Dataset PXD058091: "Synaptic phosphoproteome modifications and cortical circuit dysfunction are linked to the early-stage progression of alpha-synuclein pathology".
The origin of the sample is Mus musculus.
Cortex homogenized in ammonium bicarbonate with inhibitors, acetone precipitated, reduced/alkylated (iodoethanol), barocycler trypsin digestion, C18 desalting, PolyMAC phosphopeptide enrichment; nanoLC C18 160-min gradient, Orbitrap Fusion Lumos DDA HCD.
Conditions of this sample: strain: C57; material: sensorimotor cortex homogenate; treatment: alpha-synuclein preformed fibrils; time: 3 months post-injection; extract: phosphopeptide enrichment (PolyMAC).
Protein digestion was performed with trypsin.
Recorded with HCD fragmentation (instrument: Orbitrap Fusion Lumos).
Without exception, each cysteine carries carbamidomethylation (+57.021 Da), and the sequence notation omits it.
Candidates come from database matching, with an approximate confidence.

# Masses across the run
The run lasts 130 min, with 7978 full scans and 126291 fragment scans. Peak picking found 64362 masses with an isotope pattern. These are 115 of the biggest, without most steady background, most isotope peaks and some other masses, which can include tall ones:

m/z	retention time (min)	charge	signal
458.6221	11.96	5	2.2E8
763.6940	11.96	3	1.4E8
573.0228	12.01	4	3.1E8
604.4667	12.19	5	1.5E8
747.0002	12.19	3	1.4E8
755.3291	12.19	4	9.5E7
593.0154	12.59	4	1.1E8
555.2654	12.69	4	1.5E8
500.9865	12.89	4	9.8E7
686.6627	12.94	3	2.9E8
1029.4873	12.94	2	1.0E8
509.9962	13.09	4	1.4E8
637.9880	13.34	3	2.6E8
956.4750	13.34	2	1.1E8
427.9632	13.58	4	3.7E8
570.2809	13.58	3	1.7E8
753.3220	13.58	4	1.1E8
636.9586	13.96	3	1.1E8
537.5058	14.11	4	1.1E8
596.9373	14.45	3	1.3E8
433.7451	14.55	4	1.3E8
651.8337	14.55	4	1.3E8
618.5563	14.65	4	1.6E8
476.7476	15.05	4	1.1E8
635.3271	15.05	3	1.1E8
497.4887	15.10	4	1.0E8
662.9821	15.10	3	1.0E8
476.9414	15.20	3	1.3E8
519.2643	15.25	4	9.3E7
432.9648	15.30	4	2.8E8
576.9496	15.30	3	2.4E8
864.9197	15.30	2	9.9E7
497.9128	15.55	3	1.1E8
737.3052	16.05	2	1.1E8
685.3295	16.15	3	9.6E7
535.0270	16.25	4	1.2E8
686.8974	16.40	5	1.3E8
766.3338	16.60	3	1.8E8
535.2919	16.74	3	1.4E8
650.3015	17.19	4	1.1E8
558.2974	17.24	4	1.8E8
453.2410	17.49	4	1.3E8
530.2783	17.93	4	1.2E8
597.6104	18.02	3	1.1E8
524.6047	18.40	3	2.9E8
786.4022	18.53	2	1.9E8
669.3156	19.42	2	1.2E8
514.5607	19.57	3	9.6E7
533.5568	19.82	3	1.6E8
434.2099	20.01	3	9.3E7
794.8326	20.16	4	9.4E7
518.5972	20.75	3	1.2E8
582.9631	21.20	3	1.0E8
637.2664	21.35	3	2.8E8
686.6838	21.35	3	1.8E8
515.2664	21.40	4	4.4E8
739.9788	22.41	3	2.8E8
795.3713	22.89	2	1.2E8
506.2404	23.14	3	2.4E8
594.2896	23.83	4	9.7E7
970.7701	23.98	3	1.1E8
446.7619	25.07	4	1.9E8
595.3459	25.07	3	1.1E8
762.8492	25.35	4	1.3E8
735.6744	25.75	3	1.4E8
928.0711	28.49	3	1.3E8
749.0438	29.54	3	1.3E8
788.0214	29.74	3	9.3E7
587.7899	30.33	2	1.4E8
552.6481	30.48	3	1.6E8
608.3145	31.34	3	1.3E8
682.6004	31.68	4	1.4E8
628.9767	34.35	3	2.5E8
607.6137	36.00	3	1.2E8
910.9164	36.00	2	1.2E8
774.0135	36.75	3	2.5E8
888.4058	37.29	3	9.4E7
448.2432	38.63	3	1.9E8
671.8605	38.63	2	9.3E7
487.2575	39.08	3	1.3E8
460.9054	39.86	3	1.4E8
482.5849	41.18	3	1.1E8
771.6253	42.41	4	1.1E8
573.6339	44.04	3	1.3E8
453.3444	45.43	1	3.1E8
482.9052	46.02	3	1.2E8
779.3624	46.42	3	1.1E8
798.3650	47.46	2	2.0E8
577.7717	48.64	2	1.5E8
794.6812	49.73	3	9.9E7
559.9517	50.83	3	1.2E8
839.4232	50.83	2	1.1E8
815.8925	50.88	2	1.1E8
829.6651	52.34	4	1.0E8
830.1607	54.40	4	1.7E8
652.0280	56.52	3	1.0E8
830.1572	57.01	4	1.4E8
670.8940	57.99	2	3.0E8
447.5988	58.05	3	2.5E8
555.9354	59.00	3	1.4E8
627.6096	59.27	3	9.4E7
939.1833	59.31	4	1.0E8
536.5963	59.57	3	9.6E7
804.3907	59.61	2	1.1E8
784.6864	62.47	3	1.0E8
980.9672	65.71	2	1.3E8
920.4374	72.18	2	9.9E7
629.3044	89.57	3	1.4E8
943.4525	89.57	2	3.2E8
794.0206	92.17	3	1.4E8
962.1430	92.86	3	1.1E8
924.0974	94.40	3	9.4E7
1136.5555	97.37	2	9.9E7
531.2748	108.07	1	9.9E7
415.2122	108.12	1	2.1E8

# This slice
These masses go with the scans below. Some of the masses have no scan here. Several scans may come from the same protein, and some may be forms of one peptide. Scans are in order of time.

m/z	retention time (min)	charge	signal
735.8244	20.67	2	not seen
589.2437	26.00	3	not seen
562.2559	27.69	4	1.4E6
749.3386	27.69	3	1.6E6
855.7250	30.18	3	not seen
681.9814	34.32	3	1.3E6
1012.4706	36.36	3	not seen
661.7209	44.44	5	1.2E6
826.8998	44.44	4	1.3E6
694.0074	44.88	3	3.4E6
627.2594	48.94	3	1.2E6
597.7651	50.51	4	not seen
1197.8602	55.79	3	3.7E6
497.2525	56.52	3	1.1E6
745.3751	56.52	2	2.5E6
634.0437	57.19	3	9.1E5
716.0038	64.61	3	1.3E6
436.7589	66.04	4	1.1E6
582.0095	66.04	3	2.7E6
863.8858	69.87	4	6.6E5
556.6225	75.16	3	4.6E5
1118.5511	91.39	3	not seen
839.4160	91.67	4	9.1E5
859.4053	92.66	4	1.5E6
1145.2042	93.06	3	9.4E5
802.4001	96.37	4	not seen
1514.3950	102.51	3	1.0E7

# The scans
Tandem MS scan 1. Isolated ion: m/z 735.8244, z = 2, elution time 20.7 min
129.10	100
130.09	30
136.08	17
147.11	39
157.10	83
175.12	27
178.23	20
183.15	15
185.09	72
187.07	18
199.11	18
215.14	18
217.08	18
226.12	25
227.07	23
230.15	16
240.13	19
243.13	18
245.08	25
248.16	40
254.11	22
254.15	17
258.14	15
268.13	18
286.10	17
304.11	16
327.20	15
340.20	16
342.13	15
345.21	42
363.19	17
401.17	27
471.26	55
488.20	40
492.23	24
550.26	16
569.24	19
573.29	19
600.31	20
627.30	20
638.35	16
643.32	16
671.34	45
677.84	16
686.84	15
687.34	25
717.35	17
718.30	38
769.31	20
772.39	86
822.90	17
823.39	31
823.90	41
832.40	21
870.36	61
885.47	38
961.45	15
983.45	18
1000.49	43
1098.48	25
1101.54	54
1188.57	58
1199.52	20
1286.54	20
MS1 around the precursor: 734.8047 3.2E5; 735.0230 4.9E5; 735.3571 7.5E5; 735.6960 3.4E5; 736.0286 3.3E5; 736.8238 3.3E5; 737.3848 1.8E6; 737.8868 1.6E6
Labelled peaks: 147.11 = y1 | 248.16 = y2 | 345.21 = y3 | 569.24 = y5 | 769.31 = y7 | 870.36 = y8 | 983.45 = y9 | 492.23 = y9^2 | 1098.48 = y10 | 1199.52 = y11 | 1286.54 = y12 | 185.09 = b2 | 488.20 = b5 | 129.10 = y1-H2O | 130.09 = y1-NH3 | 230.15 = y2-H2O | 327.20 = y3-H2O | 471.26 = y5-H3PO4 | 600.31 = y6-H3PO4 | 671.34 = y7-H3PO4 | 772.39 = y8-H3PO4 | 885.47 = y9-H3PO4 | 1000.49 = y10-H3PO4 | 1101.54 = y11-H3PO4 | 1188.57 = y12-H3PO4 | 643.32 = y13-H3PO4^2 | 254.11 = b3-H2O | 157.10 = a2 | 686.84 = precursor-H3PO4^2 | 187.07 = int. EG | 199.11 = int. PT | 215.14 = int. IT | 217.08 = int. TD | 286.10 = int. STD-H2O | 304.11 = int. STD | 401.17 = int. PSTD | 687.34 = precursor-H3PO4^2 isotope
Best hit: SPSTDITAEGS(ph)PTK
Probability correct: 99%
Other candidates: none

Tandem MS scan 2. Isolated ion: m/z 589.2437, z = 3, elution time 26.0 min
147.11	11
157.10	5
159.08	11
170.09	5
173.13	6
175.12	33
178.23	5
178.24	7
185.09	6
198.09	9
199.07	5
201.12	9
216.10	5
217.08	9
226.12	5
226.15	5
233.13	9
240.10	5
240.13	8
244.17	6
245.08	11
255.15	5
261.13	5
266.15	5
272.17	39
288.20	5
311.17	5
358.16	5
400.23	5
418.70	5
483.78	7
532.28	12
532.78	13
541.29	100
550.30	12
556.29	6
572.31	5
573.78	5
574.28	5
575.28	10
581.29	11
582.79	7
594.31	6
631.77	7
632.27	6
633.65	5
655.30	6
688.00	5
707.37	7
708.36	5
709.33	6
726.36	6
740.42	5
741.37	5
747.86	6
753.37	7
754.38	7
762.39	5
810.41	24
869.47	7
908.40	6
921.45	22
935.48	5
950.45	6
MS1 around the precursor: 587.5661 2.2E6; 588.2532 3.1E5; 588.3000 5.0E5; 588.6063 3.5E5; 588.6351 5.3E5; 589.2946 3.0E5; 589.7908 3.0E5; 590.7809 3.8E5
Labelled peaks: none
Best hit: unassigned

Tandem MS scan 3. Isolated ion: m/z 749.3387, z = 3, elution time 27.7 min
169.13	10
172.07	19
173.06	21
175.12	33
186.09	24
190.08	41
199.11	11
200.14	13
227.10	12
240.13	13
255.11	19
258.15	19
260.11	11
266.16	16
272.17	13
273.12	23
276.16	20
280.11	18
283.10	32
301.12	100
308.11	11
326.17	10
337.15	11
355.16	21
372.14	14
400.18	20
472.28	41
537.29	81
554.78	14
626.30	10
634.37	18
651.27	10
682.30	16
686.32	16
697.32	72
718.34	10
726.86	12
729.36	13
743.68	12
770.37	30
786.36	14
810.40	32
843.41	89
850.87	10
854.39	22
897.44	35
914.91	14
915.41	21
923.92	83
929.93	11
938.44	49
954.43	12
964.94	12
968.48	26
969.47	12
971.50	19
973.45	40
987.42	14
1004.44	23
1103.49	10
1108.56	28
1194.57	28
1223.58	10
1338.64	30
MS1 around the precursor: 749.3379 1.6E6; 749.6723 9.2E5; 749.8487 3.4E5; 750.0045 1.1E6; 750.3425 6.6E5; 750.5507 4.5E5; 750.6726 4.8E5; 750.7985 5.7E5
Labelled peaks: 276.16 = y2 | 472.28 = y4 | 843.41 = y7 | 971.50 = y8 | 1108.56 = y9 | 554.78 = y9^2 | 1223.58 = y10 | 726.86 = y12^2 | 770.37 = y13^2 | 923.92 = y15^2 | 973.45 = y16^2 | 173.06 = b2 | 301.12 = b3 | 400.18 = b4 | 258.15 = y2-H2O | 718.34 = y12-NH3^2 | 914.91 = y15-H2O^2 | 915.41 = y15-NH3^2 | 964.94 = y16-NH3^2 | 283.10 = b3-H2O | 273.12 = a3 | 743.68 = precursor-NH3^3 | 186.09 = int. GQ | 260.11 = int. VC | 266.16 = int. HK | 280.11 = int. CF-CO | 308.11 = int. CF | 326.17 = int. PVE | 372.14 = int. PCN
Best hit: N(deam)GQVCFSTQDHKPCNPVEK
Probability correct: 95%
Other candidates: none

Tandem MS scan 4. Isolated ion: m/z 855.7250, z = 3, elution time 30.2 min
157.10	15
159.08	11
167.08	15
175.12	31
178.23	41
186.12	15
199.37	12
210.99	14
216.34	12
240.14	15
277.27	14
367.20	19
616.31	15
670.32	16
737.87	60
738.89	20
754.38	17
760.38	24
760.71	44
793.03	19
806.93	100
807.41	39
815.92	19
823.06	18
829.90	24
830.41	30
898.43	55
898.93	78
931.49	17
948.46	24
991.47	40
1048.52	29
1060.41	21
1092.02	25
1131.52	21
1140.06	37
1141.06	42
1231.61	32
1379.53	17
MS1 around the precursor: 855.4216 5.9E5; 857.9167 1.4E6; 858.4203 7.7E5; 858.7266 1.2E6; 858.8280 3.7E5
Labelled peaks: none
Best hit: unassigned

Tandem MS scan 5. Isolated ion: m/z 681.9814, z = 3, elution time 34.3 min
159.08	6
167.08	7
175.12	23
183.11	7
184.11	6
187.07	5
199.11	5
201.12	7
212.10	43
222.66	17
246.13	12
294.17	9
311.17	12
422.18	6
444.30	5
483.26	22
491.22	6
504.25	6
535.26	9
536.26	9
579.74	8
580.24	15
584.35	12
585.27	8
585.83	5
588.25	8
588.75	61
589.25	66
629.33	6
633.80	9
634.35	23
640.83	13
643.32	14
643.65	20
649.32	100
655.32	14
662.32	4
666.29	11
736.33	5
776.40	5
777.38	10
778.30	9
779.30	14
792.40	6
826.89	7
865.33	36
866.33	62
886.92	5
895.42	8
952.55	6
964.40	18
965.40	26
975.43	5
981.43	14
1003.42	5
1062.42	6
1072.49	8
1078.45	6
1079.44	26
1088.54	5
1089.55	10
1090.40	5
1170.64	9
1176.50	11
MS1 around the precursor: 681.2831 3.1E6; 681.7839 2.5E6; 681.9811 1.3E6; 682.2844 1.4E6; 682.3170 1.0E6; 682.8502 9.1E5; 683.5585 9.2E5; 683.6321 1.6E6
Labelled peaks: 175.12 = y1 | 444.30 = y3 | 222.66 = y3^2 | 483.26 = y8^2 | 640.83 = y11^2 | 792.40 = y14^2 | 294.17 = b2 | 964.40 = b8 | 629.33 = y5-NH3 | 776.40 = y6-NH3 | 826.89 = y15-H3PO4^2 | 895.42 = y16-H3PO4^2 | 666.29 = b6-H3PO4 | 981.43 = b9-H3PO4 | 491.22 = b9-H3PO4^2 | 649.32 = precursor-H3PO4^3
Best hit: RHS(ph)TSDLSDATFSDIRR
Probability correct: 60%
Other candidates: RHSTS(ph)DLSDATFSDIRR 25%; RHST(ph)SDLSDATFSDIRR 10%
The peaks do not settle the modification site.

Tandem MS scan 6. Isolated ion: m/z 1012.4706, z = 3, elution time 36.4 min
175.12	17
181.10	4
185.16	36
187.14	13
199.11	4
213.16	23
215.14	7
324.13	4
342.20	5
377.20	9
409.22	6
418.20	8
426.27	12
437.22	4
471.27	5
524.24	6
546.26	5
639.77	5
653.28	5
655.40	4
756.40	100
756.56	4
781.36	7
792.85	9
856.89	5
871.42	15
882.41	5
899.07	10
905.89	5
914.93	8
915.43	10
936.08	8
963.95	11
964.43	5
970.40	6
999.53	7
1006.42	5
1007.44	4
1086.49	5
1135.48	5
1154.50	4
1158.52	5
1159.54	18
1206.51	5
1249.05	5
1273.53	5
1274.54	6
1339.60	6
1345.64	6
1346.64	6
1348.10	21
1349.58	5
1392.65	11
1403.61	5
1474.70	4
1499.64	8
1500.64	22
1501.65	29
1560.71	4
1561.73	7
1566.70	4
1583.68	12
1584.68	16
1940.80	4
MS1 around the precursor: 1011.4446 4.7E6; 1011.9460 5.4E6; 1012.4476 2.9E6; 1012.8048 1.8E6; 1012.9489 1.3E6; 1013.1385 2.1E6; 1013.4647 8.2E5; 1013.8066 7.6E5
Labelled peaks: 175.12 = y1 | 418.20 = y4 | 546.26 = y5 | 756.40 = y7 | 871.42 = y8 | 999.53 = y9 | 1159.54 = y10 | 1345.64 = y11 | 1560.71 = y14 | 1154.50 = y20^2 | 213.16 = b2 | 342.20 = b3 | 1403.61 = y25-NH3^2 | 185.16 = a2 | 181.10 = int. PT-H2O | 199.11 = int. PT | 524.24 = int. PTSTH | 1346.64 = y11 isotope
Best hit: VLEPTSTHESEHQSGAWCKDPLQAGDR
Probability correct: 90%
Other candidates: none

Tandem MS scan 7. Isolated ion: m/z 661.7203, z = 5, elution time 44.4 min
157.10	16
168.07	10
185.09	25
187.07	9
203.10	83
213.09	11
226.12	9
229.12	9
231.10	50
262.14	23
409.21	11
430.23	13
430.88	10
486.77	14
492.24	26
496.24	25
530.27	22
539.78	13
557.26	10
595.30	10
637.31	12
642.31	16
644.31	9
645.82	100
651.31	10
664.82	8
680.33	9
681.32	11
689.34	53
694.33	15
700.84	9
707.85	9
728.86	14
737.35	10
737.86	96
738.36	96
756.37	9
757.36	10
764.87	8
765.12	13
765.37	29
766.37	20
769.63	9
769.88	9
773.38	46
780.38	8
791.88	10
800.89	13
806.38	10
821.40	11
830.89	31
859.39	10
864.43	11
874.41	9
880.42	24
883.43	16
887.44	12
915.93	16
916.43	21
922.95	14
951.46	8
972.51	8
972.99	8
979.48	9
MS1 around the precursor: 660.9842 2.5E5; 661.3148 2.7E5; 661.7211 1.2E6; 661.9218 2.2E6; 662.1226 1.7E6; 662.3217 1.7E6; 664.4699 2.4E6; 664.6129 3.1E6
Labelled peaks: 262.14 = y2 | 409.21 = y3 | 496.24 = y4 | 821.40 = y7 | 539.78 = y9^2 | 645.82 = y11^2 | 430.88 = y11^3 | 689.34 = y12^2 | 737.86 = y13^2 | 492.24 = y13^3 | 773.38 = y14^2 | 830.89 = y15^2 | 887.44 = y16^2 | 922.95 = y17^2 | 231.10 = b2 | 766.37 = b14^2 | 880.42 = b16^2 | 915.93 = b17^2 | 637.31 = y11-NH3^2 | 680.33 = y12-H2O^2 | 728.86 = y13-H2O^2 | 764.87 = y14-NH3^2 | 213.09 = b2-H2O | 203.10 = a2 | 157.10 = int. PS-CO | 185.09 = int. PS | 187.07 = int. EG | 229.12 = int. EV | 738.36 = y13^2 isotope | 916.43 = b17^2 isotope
Best hit: TEEGLQGHDHKEVALDAPSPDRTPEVSFDK
Probability correct: 99%
Other candidates: none

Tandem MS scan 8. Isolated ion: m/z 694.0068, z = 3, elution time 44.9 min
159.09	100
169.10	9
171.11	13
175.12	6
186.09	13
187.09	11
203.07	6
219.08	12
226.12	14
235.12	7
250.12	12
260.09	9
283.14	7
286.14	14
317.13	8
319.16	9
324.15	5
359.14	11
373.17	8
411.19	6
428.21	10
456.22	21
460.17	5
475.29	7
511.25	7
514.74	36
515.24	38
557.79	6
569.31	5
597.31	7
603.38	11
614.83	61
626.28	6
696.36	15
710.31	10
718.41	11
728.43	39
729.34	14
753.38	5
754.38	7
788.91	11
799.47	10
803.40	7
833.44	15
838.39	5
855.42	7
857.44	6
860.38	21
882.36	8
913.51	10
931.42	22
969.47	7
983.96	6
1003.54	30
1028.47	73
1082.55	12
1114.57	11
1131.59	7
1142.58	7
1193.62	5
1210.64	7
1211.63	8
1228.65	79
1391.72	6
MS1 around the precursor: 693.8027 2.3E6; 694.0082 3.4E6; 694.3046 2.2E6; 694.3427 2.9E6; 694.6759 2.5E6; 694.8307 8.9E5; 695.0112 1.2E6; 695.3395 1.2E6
Labelled peaks: 475.29 = y4 | 603.38 = y5 | 718.41 = y6 | 833.44 = y7 | 1003.54 = y9 | 1131.59 = y10 | 1228.65 = y11 | 614.83 = y11^2 | 1391.72 = y12 | 696.36 = y12^2 | 753.38 = y13^2 | 788.91 = y14^2 | 983.96 = y18^2 | 171.11 = b2 | 286.14 = b3 | 373.17 = b4 | 1114.57 = y10-NH3 | 557.79 = y10-NH3^2 | 1210.64 = y11-H2O | 1211.63 = y11-NH3 | 260.09 = int. GDS | 283.14 = int. PQG | 317.13 = int. MAN | 511.25 = int. PQGLD | 626.28 = int. PQGLDD
Best hit: LGDSMANYPQGLDDKTNIK
Probability correct: 99%
Other candidates: none
Another precursor seems to contribute: DGWPAMCIHGDK, 2+, precursor 693.80. Ions: 319.16 = y3 | 359.14 = b3 | 456.22 = y4 | 569.31 = y5 | 729.34 = y6 | 860.38 = y7 | 931.42 = y8 | 1028.47 = y9

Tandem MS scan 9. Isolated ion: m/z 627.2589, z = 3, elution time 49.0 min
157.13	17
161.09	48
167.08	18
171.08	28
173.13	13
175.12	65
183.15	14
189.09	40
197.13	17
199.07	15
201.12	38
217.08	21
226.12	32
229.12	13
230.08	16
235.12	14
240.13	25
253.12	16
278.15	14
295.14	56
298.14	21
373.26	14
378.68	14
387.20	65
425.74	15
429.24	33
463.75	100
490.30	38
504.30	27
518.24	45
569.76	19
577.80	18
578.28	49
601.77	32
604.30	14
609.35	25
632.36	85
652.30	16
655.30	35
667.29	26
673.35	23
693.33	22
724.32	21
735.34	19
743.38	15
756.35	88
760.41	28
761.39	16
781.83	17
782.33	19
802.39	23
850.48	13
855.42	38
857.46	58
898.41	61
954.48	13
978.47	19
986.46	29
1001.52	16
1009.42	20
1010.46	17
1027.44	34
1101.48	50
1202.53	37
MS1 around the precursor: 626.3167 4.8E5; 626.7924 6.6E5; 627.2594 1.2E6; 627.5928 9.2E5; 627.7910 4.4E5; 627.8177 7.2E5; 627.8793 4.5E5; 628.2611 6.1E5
Labelled peaks: 175.12 = y1 | 387.20 = y3 | 518.24 = y4 | 655.30 = y5 | 756.35 = y6 | 378.68 = y6^2 | 855.42 = y7 | 986.46 = y8 | 1101.48 = y9 | 1202.53 = y10 | 601.77 = y10^2 | 667.29 = y11^2 | 724.32 = y12^2 | 781.83 = y13^2 | 189.09 = b2 | 171.08 = b2-H2O | 161.09 = a2 | 782.33 = y13^2 isotope
Best hit: TSEDNMTDMVTHMPDR
Probability correct: 99%
Other candidates: none

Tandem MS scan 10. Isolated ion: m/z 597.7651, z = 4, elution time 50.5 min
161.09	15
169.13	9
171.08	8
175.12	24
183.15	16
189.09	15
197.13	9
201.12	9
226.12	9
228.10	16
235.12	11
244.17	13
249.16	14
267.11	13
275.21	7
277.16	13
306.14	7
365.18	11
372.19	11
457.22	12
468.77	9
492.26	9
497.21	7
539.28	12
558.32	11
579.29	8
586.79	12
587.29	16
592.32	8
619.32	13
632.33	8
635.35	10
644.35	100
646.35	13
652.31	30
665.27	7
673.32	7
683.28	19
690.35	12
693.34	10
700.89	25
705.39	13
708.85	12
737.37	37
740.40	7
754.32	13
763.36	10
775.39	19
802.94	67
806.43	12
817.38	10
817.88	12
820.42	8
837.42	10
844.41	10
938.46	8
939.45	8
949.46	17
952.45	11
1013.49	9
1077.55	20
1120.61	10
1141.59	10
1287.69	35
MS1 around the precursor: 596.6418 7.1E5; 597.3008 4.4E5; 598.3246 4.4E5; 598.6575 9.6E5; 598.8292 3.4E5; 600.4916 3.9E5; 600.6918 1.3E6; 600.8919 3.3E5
Labelled peaks: 175.12 = y1 | 586.79 = y9^2 | 652.31 = y10^2 | 708.85 = y11^2 | 737.37 = y12^2 | 817.38 = y13^2 | 235.12 = b2 | 497.21 = b4 | 683.28 = b6 | 754.32 = b7 | 665.27 = b12^2 | 587.29 = y9^2 isotope | 817.88 = y13^2 isotope
Best hit: HPDFADACGLMNNNIEEQRR with an M+1 precursor
Probability correct: 55%
Other candidates: something else 45%

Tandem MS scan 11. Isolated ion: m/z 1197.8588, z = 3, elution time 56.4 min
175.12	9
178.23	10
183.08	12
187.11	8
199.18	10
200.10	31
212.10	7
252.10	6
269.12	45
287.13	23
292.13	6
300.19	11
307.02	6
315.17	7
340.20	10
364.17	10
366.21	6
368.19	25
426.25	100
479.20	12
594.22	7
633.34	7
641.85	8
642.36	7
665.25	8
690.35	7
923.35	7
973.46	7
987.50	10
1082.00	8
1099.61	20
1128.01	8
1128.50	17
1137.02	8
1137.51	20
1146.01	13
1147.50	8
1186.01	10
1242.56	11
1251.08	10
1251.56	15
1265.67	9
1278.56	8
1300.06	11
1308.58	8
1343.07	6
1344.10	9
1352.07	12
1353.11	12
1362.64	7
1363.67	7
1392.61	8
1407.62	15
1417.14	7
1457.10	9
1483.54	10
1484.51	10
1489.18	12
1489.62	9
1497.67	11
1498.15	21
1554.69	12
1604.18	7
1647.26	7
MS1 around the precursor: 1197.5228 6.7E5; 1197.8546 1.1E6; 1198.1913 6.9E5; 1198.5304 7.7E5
Labelled peaks: 175.12 = y1 | 426.25 = y4 | 641.85 = y13^2 | 973.46 = y19^2 | 1186.01 = y22^2 | 1300.06 = y24^2 | 200.10 = b2 | 287.13 = b3 | 1265.67 = y13-NH3 | 633.34 = y13-NH3^2 | 690.35 = y14-H2O^2 | 1137.02 = y22-H3PO4^2 | 1251.08 = y24-H3PO4^2 | 1308.58 = y25-H3PO4^2 | 1497.67 = y28-H3PO4^2 | 1647.26 = y31-H3PO4^2 | 183.08 = b2-NH3 | 269.12 = b3-H2O | 368.19 = b4-H2O | 187.11 = int. SV | 292.13 = int. YQ | 300.19 = int. SVL | 315.17 = int. QSV
Best hit: AQSVLYQSDLDES(ph)ESCTAEDGATSRPLSSPPGR with an M+1 precursor
Probability correct: 40%
Other candidates: AQSVLYQ(deam)SDLDES(ph)ESCTAEDGATSRPLSSPPGR 25%; AQSVLYQSDLDESESCTAEDGATSRPLSS(ph)PPGR with an M+1 precursor 10%; something else 25%

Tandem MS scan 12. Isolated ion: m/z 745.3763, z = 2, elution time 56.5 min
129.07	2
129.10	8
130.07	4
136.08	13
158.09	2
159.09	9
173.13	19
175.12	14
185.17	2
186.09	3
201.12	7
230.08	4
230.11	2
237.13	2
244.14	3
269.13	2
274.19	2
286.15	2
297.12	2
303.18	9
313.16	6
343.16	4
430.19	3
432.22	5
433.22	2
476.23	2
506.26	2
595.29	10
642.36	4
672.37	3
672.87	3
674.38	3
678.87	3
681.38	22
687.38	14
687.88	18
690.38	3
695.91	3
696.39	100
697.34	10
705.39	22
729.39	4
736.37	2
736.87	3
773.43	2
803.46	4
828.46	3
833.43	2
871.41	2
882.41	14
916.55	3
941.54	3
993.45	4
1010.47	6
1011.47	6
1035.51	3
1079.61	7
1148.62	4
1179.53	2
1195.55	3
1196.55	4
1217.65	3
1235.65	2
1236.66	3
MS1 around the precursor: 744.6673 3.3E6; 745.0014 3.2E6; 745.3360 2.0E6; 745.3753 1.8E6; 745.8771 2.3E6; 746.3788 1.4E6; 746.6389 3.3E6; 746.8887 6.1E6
Labelled peaks: 175.12 = y1 | 506.26 = y4 | 690.38 = y6 | 803.46 = y7 | 916.55 = y8 | 1079.61 = y9 | 244.14 = b2 | 871.41 = b7 | 158.09 = y1-NH3 | 286.15 = y2-H2O | 672.37 = y6-H2O | 1148.62 = y10-H3PO4 | 1235.65 = y11-H3PO4 | 313.16 = b3-H3PO4 | 476.23 = b4-H3PO4 | 773.43 = b7-H3PO4 | 1217.65 = b11-H3PO4 | 696.39 = precursor-H3PO4^2 | 736.37 = precursor-H2O^2 | 736.87 = precursor-NH3^2 | 136.08 = immonium Y | 1236.66 = y11-H3PO4 isotope
Best hit: RSS(ph)YLLAITTER
Probability correct: 98%
Other candidates: none
Another precursor seems to contribute: TVNDLEDSYGQQWTYEQR, 3+, precursor 744.67. Ions: 201.12 = b2 | 303.18 = y2 | 430.19 = b4 | 432.22 = y3 | 595.29 = y4 | 882.41 = y6 | 1010.47 = y7 | 1195.55 = y9

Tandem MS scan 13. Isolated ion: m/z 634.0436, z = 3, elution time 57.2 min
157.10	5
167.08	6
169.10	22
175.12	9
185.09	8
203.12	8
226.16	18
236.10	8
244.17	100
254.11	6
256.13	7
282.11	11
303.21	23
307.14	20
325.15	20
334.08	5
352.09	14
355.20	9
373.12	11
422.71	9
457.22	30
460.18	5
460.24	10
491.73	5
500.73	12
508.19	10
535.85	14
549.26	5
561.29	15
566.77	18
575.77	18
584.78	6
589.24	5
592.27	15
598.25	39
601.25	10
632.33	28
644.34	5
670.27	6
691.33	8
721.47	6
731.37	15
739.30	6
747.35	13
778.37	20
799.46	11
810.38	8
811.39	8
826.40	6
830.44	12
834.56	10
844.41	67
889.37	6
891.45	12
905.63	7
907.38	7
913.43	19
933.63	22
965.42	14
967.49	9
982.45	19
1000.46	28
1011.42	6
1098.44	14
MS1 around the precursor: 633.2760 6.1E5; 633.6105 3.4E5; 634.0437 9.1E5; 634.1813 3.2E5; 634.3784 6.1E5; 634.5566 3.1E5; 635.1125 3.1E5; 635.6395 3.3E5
Labelled peaks: 175.12 = y1 | 303.21 = y2 | 644.34 = y5 | 731.37 = y6 | 830.44 = y7 | 967.49 = y8 | 721.47 = b6 | 834.56 = b7 | 933.63 = b8 | 535.85 = b9^2 | 799.46 = b14^2 | 905.63 = a8
Best hit: RPLILQLVHVSPEDKR
Probability correct: 90%
Other candidates: none

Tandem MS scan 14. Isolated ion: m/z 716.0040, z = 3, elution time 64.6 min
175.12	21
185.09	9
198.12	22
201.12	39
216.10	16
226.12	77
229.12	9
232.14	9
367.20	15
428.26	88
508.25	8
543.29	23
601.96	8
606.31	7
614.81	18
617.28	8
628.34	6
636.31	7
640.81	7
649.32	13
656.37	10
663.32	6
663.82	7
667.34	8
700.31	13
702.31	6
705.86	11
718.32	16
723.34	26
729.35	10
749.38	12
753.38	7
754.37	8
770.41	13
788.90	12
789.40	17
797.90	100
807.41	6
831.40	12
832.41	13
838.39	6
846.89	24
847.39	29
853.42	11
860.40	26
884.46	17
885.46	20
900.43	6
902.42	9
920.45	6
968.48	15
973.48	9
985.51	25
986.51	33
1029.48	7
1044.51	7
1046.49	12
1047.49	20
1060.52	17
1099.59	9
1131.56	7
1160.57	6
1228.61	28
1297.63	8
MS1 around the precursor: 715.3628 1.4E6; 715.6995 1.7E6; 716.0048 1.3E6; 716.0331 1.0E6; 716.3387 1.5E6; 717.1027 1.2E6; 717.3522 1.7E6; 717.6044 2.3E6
Labelled peaks: 175.12 = y1 | 226.12 = y3^2 | 508.25 = y4 | 636.31 = y5 | 723.34 = y6 | 860.40 = y7 | 973.48 = y8 | 1060.52 = y9 | 1131.56 = y10 | 1228.61 = y11 | 614.81 = y11^2 | 846.89 = y15^2 | 229.12 = b2 | 1297.63 = y12-H3PO4 | 649.32 = y12-H3PO4^2 | 705.86 = y13-H3PO4^2 | 749.38 = y14-H3PO4^2 | 797.90 = y15-H3PO4^2 | 838.39 = y15-NH3^2 | 201.12 = a2 | 185.09 = int. PS | 216.10 = int. SQ | 847.39 = y15^2 isotope
Best hit: DLPQPSLS(ph)PASLHSQGFER
Probability correct: 99%
Other candidates: none
Another precursor seems to contribute: KACADATLSQITNNIDPVGR, 3+, precursor 715.36. Ions: 232.14 = y2 | 428.26 = y4 | 543.29 = y5 | 656.37 = y6 | 718.32 = b7 | 770.41 = y7 | 831.40 = b8 | 884.46 = y8 | 985.51 = y9 | 1046.49 = b10

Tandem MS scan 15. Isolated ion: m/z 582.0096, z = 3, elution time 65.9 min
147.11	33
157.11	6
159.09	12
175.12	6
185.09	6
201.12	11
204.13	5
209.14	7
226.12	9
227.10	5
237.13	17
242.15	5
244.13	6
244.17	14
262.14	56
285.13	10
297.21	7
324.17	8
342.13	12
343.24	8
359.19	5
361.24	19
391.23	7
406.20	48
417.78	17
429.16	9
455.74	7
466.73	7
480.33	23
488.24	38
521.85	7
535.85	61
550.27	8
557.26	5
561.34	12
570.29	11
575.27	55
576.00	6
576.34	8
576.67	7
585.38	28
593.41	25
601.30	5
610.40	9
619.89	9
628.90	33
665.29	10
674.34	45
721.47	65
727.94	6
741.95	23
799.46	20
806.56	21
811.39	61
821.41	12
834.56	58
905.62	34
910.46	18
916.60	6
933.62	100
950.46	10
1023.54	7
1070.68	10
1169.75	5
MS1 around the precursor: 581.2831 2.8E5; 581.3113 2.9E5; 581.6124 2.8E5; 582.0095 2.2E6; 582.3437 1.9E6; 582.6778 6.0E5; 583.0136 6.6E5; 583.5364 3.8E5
Against scan 13, this peptide measures about 156.10 Da lighter. The peaks in common include that scan's b6, b7, b8, b9^2 and b14^2. Shifted by that mass: scan 13's y2 to 147.11 (y1 here), y5 to 488.24 (y4 here), y6 to 575.27 (y5 here), y7 to 674.34 (y6 here), y8 to 811.39 (y7 here).
Labelled peaks: 147.11 = y1 | 262.14 = y2 | 488.24 = y4 | 575.27 = y5 | 674.34 = y6 | 811.39 = y7 | 406.20 = y7^2 | 910.46 = y8 | 455.74 = y8^2 | 1023.54 = y9 | 480.33 = b4 | 593.41 = b5 | 297.21 = b5^2 | 721.47 = b6 | 361.24 = b6^2 | 834.56 = b7 | 417.78 = b7^2 | 933.62 = b8 | 1070.68 = b9 | 535.85 = b9^2 | 1169.75 = b10 | 585.38 = b10^2 | 628.90 = b11^2 | 741.95 = b13^2 | 799.46 = b14^2 | 244.13 = y2-H2O | 557.26 = y5-H2O | 237.13 = b2-NH3 | 175.12 = b3-H2O^2 | 916.60 = b8-NH3 | 619.89 = b11-H2O^2 | 806.56 = a7 | 905.62 = a8 | 576.00 = precursor-H2O^3 | 185.09 = int. SP | 227.10 = int. PE | 242.15 = int. LQ | 324.17 = int. HVS | 342.13 = int. PED | 429.16 = int. SPED | 576.34 = precursor-H2O^3 isotope
Best hit: RPLILQLVHVSPEDK
Probability correct: 99%
Other candidates: none

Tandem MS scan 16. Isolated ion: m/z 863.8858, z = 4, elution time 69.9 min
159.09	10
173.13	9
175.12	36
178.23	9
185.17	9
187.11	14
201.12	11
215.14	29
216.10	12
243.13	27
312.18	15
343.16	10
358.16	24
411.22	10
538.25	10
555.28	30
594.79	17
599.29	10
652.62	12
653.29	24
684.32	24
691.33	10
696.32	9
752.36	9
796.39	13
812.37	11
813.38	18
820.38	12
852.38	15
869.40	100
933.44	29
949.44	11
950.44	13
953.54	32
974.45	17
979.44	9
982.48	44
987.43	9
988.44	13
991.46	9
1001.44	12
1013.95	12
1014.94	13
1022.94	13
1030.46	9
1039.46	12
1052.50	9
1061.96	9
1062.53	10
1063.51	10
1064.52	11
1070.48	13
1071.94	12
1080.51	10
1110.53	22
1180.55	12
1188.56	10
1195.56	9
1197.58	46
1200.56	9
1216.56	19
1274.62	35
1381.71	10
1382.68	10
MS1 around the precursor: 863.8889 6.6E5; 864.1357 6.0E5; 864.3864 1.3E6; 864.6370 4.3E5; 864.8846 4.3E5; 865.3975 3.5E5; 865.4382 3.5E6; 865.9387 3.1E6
Labelled peaks: 175.12 = y1 | 312.18 = y2 | 555.28 = y4 | 684.32 = y5 | 812.37 = y6 | 869.40 = y7 | 982.48 = y8 | 1110.53 = y9 | 1197.58 = y10 | 599.29 = y10^2 | 1381.71 = y12 | 243.13 = b2 | 358.16 = b3 | 796.39 = b7 | 933.44 = b8 | 1216.56 = b10 | 1071.94 = b18^2 | 538.25 = y4-NH3 | 852.38 = y7-NH3 | 1180.55 = y10-NH3 | 987.43 = b17-H3PO4^2 | 1022.94 = b18-H3PO4^2 | 215.14 = a2 | 173.13 = int. VT-CO | 201.12 = int. VT | 216.10 = int. SQ | 159.09 = immonium W
Best hit: LEDVTTHHPWPCS(ph)TSQDALSQLGQEGWHR
Probability correct: 30%
Other candidates: LEDVTTHHPWPCSTS(ph)QDALSQLGQEGWHR 30%; LEDVTTHHPWPCST(ph)SQDALSQLGQEGWHR 15%; LEDVT(ph)THHPWPCSTSQDALSQLGQEGWHR 10%
The peaks do not settle the modification site.

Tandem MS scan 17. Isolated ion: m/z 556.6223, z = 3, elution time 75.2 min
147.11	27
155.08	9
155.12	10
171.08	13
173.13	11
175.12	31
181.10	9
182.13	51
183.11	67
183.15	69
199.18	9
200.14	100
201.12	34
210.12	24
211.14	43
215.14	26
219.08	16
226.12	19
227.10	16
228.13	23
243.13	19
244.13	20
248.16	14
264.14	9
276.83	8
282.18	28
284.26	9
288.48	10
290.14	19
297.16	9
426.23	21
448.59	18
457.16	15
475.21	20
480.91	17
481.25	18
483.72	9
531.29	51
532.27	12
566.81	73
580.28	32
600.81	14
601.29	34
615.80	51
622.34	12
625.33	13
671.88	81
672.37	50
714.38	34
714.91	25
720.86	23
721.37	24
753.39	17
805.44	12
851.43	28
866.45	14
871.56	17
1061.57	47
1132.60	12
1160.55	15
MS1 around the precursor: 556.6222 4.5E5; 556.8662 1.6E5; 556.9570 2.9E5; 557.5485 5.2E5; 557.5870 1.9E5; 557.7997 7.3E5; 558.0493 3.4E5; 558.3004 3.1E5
Labelled peaks: 175.12 = y1 | 290.14 = y2 | 532.27 = y4 | 475.21 = y7^2 | 580.28 = y9^2 | 615.80 = y10^2 | 720.86 = y12^2 | 480.91 = y12^3 | 228.13 = b2 | 625.33 = b11^2 | 601.29 = y5-H3PO4 | 714.38 = y6-H3PO4 | 851.43 = y7-H3PO4 | 426.23 = y7-H3PO4^2 | 1061.57 = y9-H3PO4 | 531.29 = y9-H3PO4^2 | 1132.60 = y10-H3PO4 | 566.81 = y10-H3PO4^2 | 671.88 = y12-H3PO4^2 | 210.12 = b2-H2O | 200.14 = a2 | 183.15 = int. PI-CO | 211.14 = int. PI | 215.14 = int. LE-CO | 243.13 = int. LE | 282.18 = int. PIA | 481.25 = y12^3 isotope
Best hit: QVPIAPLHLS(ph)LEDR
Probability correct: 99%
Other candidates: none

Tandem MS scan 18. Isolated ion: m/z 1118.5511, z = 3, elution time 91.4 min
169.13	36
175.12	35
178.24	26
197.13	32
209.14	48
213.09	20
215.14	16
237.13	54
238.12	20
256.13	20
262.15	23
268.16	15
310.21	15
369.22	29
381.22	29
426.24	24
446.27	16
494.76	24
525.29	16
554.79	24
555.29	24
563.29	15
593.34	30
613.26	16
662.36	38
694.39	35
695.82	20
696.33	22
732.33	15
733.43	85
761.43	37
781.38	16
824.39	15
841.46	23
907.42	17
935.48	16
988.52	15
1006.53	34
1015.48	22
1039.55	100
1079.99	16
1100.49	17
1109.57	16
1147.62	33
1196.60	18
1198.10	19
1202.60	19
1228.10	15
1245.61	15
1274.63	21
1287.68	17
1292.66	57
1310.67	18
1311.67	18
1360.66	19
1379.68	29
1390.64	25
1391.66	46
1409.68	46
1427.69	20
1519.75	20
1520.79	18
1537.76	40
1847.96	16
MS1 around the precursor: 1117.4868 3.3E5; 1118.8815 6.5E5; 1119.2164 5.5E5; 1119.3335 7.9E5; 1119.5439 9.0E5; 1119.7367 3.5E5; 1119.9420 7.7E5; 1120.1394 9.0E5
Labelled peaks: 175.12 = y1 | 262.15 = y2 | 446.27 = y4 | 593.34 = y5 | 694.39 = y6 | 841.46 = y7 | 1039.55 = y9 | 1390.64 = y12 | 695.82 = y12^2 | 237.13 = b2 | 563.29 = b6 | 662.36 = b7 | 761.43 = b8 | 381.22 = b8^2 | 935.48 = b10 | 1006.53 = b11 | 1409.68 = b15 | 554.79 = y10-H3PO4^2 | 1292.66 = y12-H3PO4 | 1379.68 = y13-H3PO4 | 1537.76 = y15-H3PO4 | 988.52 = b11-H2O | 494.76 = b11-H2O^2 | 1391.66 = b15-H2O | 209.14 = a2 | 733.43 = a8 | 169.13 = int. VP-CO | 197.13 = int. VP | 238.12 = int. PAS-H2O | 256.13 = int. PAS | 268.16 = int. VPA | 310.21 = int. PVL | 426.24 = int. PASAV | 555.29 = y10-H3PO4^2 isotope | 696.33 = y12^2 isotope
Best hit: HVPASAVVSSAMNSAPVLGTSPSS(ph)PTFTFALSR
Probability correct: 90%
Other candidates: HVPASAVVSSAMNSAPVLGTSPS(ph)SPTFTFALSR 5%
The peaks do not settle the modification site.

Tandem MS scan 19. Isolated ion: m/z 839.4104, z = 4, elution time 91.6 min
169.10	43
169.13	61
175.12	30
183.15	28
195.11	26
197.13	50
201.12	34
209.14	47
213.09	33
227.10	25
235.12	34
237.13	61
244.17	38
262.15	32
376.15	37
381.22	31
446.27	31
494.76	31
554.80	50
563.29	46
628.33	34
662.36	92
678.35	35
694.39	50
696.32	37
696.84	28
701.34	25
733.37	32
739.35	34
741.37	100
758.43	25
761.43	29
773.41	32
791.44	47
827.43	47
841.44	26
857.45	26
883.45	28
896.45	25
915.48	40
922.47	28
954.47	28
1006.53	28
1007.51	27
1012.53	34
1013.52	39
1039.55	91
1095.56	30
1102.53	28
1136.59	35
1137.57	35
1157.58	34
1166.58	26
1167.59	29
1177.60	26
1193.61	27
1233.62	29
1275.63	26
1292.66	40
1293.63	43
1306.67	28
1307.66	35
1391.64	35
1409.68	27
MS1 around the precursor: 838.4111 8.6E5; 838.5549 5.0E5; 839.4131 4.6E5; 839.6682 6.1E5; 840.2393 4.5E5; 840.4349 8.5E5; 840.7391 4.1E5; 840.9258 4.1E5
Labelled peaks: 175.12 = y1 | 262.15 = y2 | 446.27 = y4 | 694.39 = y6 | 1039.55 = y9 | 739.35 = y13^2 | 237.13 = b2 | 563.29 = b6 | 662.36 = b7 | 761.43 = b8 | 381.22 = b8^2 | 1006.53 = b11 | 1137.57 = b12 | 1409.68 = b15 | 554.80 = y10-H3PO4^2 | 1292.66 = y12-H3PO4 | 494.76 = b11-H2O^2 | 1233.62 = b13-H2O | 696.84 = b15-NH3^2 | 1157.58 = b25-H3PO4^2 | 209.14 = a2
Best hit: HVPASAVVSSAMNSAPVLGTSPSS(ph)PTFTFALSR with an M+1 precursor
Probability correct: 85%
Other candidates: HVPASAVVSSAMNSAPVLGTSPS(ph)SPTFTFALSR with an M+1 precursor 10%
The peaks do not settle the modification site.

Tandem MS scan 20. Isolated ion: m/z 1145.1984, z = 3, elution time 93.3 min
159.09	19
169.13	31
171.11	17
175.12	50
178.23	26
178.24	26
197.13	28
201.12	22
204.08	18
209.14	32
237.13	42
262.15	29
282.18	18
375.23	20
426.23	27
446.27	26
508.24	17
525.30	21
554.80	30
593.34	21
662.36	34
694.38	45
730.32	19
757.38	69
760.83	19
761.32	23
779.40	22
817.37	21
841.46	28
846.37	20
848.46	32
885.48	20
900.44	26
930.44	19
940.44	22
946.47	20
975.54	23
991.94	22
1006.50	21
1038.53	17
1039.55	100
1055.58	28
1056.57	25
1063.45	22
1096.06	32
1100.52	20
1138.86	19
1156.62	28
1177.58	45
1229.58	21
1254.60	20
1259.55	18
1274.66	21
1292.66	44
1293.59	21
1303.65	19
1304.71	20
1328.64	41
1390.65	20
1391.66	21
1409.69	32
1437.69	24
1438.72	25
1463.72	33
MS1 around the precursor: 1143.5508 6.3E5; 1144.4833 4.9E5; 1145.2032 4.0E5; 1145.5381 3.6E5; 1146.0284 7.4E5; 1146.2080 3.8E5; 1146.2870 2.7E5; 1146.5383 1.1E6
Against scan 18, the neutral mass is about 79.94 Da heavier. Shared peaks include scan 18's y1, y2, y4, y5, y6, y7, y9 and y12.
Labelled peaks: 175.12 = y1 | 262.15 = y2 | 375.23 = y3 | 446.27 = y4 | 593.34 = y5 | 694.38 = y6 | 841.46 = y7 | 1039.55 = y9 | 1293.59 = y11 | 1390.65 = y12 | 237.13 = b2 | 662.36 = b7 | 848.46 = b9 | 1409.69 = b15 | 554.80 = y10-H3PO4^2 | 1292.66 = y12-H3PO4 | 1391.66 = b15-H2O | 209.14 = a2 | 426.23 = int. PASAV | 525.30 = int. PASAVV
Best hit: HVPASAVVSSAMNSAPVLGTS(ph)PSS(ph)PTFTFALSR
Probability correct: 70%
Other candidates: HVPASAVVSSAMNSAPVLGTS(ph)PS(ph)SPTFTFALSR 10%; HVPASAVVSSAMNSAPVLGT(ph)SPSS(ph)PTFTFALSR 5%
The peaks do not settle the modification site.

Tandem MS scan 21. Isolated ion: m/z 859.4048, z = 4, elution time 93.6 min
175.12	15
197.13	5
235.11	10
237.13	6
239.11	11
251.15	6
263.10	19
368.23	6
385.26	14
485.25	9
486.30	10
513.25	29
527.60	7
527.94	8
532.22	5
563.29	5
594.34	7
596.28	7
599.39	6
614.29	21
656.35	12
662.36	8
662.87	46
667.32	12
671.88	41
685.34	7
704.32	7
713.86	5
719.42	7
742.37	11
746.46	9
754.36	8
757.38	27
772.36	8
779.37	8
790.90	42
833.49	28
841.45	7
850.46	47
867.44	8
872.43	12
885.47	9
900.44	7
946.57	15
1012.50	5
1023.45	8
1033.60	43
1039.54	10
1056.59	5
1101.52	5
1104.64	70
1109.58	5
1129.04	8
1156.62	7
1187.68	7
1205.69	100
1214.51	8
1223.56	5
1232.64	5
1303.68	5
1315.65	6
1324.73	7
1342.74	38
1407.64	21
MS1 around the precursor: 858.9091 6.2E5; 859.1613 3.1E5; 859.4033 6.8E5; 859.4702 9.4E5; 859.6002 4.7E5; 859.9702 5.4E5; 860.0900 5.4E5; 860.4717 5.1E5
Labelled peaks: none
Best hit: unidentified

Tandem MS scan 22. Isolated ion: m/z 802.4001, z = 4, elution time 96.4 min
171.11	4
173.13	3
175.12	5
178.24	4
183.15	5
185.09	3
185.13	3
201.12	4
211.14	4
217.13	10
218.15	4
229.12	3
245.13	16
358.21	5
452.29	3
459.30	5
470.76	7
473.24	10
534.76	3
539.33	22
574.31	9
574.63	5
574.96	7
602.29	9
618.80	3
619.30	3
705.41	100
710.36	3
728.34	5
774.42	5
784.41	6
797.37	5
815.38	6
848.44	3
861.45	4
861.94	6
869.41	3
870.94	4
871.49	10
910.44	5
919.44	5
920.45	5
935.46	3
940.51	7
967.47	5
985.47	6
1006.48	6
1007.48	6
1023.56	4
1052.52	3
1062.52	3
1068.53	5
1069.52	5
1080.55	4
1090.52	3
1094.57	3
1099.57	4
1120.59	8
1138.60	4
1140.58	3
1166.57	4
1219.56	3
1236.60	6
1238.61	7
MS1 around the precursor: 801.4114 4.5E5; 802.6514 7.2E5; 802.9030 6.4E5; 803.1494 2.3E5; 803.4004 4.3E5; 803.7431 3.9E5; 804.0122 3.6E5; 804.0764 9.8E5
Labelled peaks: 218.15 = y2 | 459.30 = y4 | 574.31 = y5 | 774.42 = y7 | 871.49 = y8 | 1236.60 = y11 | 618.80 = y11^2 | 797.37 = y14^2 | 919.44 = y16^2 | 171.11 = b2 | 452.29 = b5 | 985.47 = b10 | 201.12 = y2-NH3 | 940.51 = y9-H3PO4 | 470.76 = y9-H3PO4^2 | 1138.60 = y11-H3PO4 | 1219.56 = y11-NH3 | 910.44 = y16-H2O^2 | 967.47 = b10-H2O | 1080.55 = b11-H2O | 1238.61 = b13-H2O | 358.21 = int. IPF | 473.24 = int. PFID | 619.30 = y11^2 isotope
Best hit: VAPLATTEDSLASIPFIDEPTS(ph)PSIDLQAK
Probability correct: 90%
Other candidates: none

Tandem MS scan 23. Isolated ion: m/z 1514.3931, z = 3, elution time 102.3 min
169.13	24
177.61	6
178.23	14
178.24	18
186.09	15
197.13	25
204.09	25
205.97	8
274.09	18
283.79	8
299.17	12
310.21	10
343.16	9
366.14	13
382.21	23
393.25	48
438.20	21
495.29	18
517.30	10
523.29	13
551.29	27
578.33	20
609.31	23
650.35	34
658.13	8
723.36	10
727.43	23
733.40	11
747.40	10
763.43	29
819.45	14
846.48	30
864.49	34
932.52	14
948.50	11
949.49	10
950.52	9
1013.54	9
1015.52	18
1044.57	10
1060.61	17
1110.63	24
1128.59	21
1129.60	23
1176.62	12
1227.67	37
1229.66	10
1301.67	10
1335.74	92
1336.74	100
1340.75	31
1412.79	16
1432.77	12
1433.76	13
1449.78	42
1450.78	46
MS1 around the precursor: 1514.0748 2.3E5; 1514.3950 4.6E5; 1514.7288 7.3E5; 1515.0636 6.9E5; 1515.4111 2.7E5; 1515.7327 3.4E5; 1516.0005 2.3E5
Labelled peaks: 517.30 = y5 | 727.43 = y7 | 864.49 = y8 | 1110.63 = y10 | 1335.74 = y12 | 1449.78 = y13 | 186.09 = b2 | 382.21 = b4 | 495.29 = b5 | 846.48 = y8-H2O | 1432.77 = y13-NH3 | 578.33 = b6-H3PO4 | 1015.52 = b10-H3PO4 | 1128.59 = b11-H3PO4 | 1227.67 = b12-H3PO4 | 1340.75 = b13-H3PO4 | 299.17 = int. IAN | 310.21 = int. PVL | 438.20 = int. PPDQ | 551.29 = int. PPDQL | 609.31 = int. PQFVH | 650.35 = int. PPDQLV | 1129.60 = b11-H3PO4 isotope | 1336.74 = y12 isotope | 1450.78 = y13 isotope
Best hit: GQPVLT(ph)PPDQLVIANIDQSDFEGFS(ph)YVNPQFVHPILQSAV with an M+1 precursor
Probability correct: 70%
Other candidates: GQPVLT(ph)PPDQLVIANIDQS(ph)DFEGFSYVNPQFVHPILQSAV with an M+1 precursor 15%; something else 15%
The peaks do not settle the modification site.

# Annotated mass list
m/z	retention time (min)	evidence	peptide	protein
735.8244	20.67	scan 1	SPSTDITAEGS(ph)PTK	Kcnq5
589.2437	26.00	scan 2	no label	-
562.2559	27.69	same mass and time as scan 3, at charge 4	N(deam)GQVCFSTQDHKPCNPVEK	Ppm1b
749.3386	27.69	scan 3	N(deam)GQVCFSTQDHKPCNPVEK	Ppm1b
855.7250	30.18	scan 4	no label	-
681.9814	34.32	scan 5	RHS(ph)TSDLSDATFSDIRR (site uncertain)	Arhgap23
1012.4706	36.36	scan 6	VLEPTSTHESEHQSGAWCKDPLQAGDR	Adgrl1
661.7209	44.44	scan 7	TEEGLQGHDHKEVALDAPSPDRTPEVSFDK	Ndufaf1
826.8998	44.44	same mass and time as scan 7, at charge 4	TEEGLQGHDHKEVALDAPSPDRTPEVSFDK	Ndufaf1
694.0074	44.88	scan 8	LGDSMANYPQGLDDKTNIK	Nrn1
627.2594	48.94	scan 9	TSEDNMTDMVTHMPDR	Arhgap23
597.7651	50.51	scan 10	HPDFADACGLMNNNIEEQRR with an M+1 precursor (uncertain)	Dnm1l, if the peptide is right
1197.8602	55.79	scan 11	AQSVLYQSDLDES(ph)ESCTAEDGATSRPLSSPPGR with an M+1 precursor (only a guess)	Adgrl1, if the peptide is right
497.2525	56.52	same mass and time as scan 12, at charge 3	RSS(ph)YLLAITTER	Arhgap23
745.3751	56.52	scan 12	RSS(ph)YLLAITTER	Arhgap23
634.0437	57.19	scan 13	RPLILQLVHVSPEDKR	Dnm1l
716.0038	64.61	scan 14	DLPQPSLS(ph)PASLHSQGFER	Osbpl8
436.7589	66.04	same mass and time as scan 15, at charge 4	RPLILQLVHVSPEDK	Dnm1l
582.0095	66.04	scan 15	RPLILQLVHVSPEDK	Dnm1l
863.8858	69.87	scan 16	LEDVTTHHPWPCS(ph)TSQDALSQLGQEGWHR (site uncertain)	Arhgap23
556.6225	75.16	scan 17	QVPIAPLHLS(ph)LEDR	Mprip
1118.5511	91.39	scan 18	HVPASAVVSSAMNSAPVLGTSPSS(ph)PTFTFALSR (site uncertain)	Arhgap23
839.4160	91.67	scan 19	HVPASAVVSSAMNSAPVLGTSPSS(ph)PTFTFALSR with an M+1 precursor (site uncertain)	Arhgap23
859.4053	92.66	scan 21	no label	-
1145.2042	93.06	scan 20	HVPASAVVSSAMNSAPVLGTS(ph)PSS(ph)PTFTFALSR (site uncertain)	Arhgap23
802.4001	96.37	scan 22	VAPLATTEDSLASIPFIDEPTS(ph)PSIDLQAK	Arhgap23
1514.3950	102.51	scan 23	GQPVLT(ph)PPDQLVIANIDQSDFEGFS(ph)YVNPQFVHPILQSAV with an M+1 precursor (site uncertain)	Prkca

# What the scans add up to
- Scans 5, 9, 12, 16, 18, 19, 20 and 22: 6 peptides of Rho GTPase-activating protein 23 (Arhgap23, Q69ZH9). These scans cover residues 320-348, 529-591, 605-616, 671-687 and 1063-1078 of its 1483 residues.
- Scans 13 and 15: 2 peptides of Dynamin-1-like protein (Dnm1l, Q8K1M6). These scans cover residues 61-76 of its 736 residues. Scan 10 may belong here too.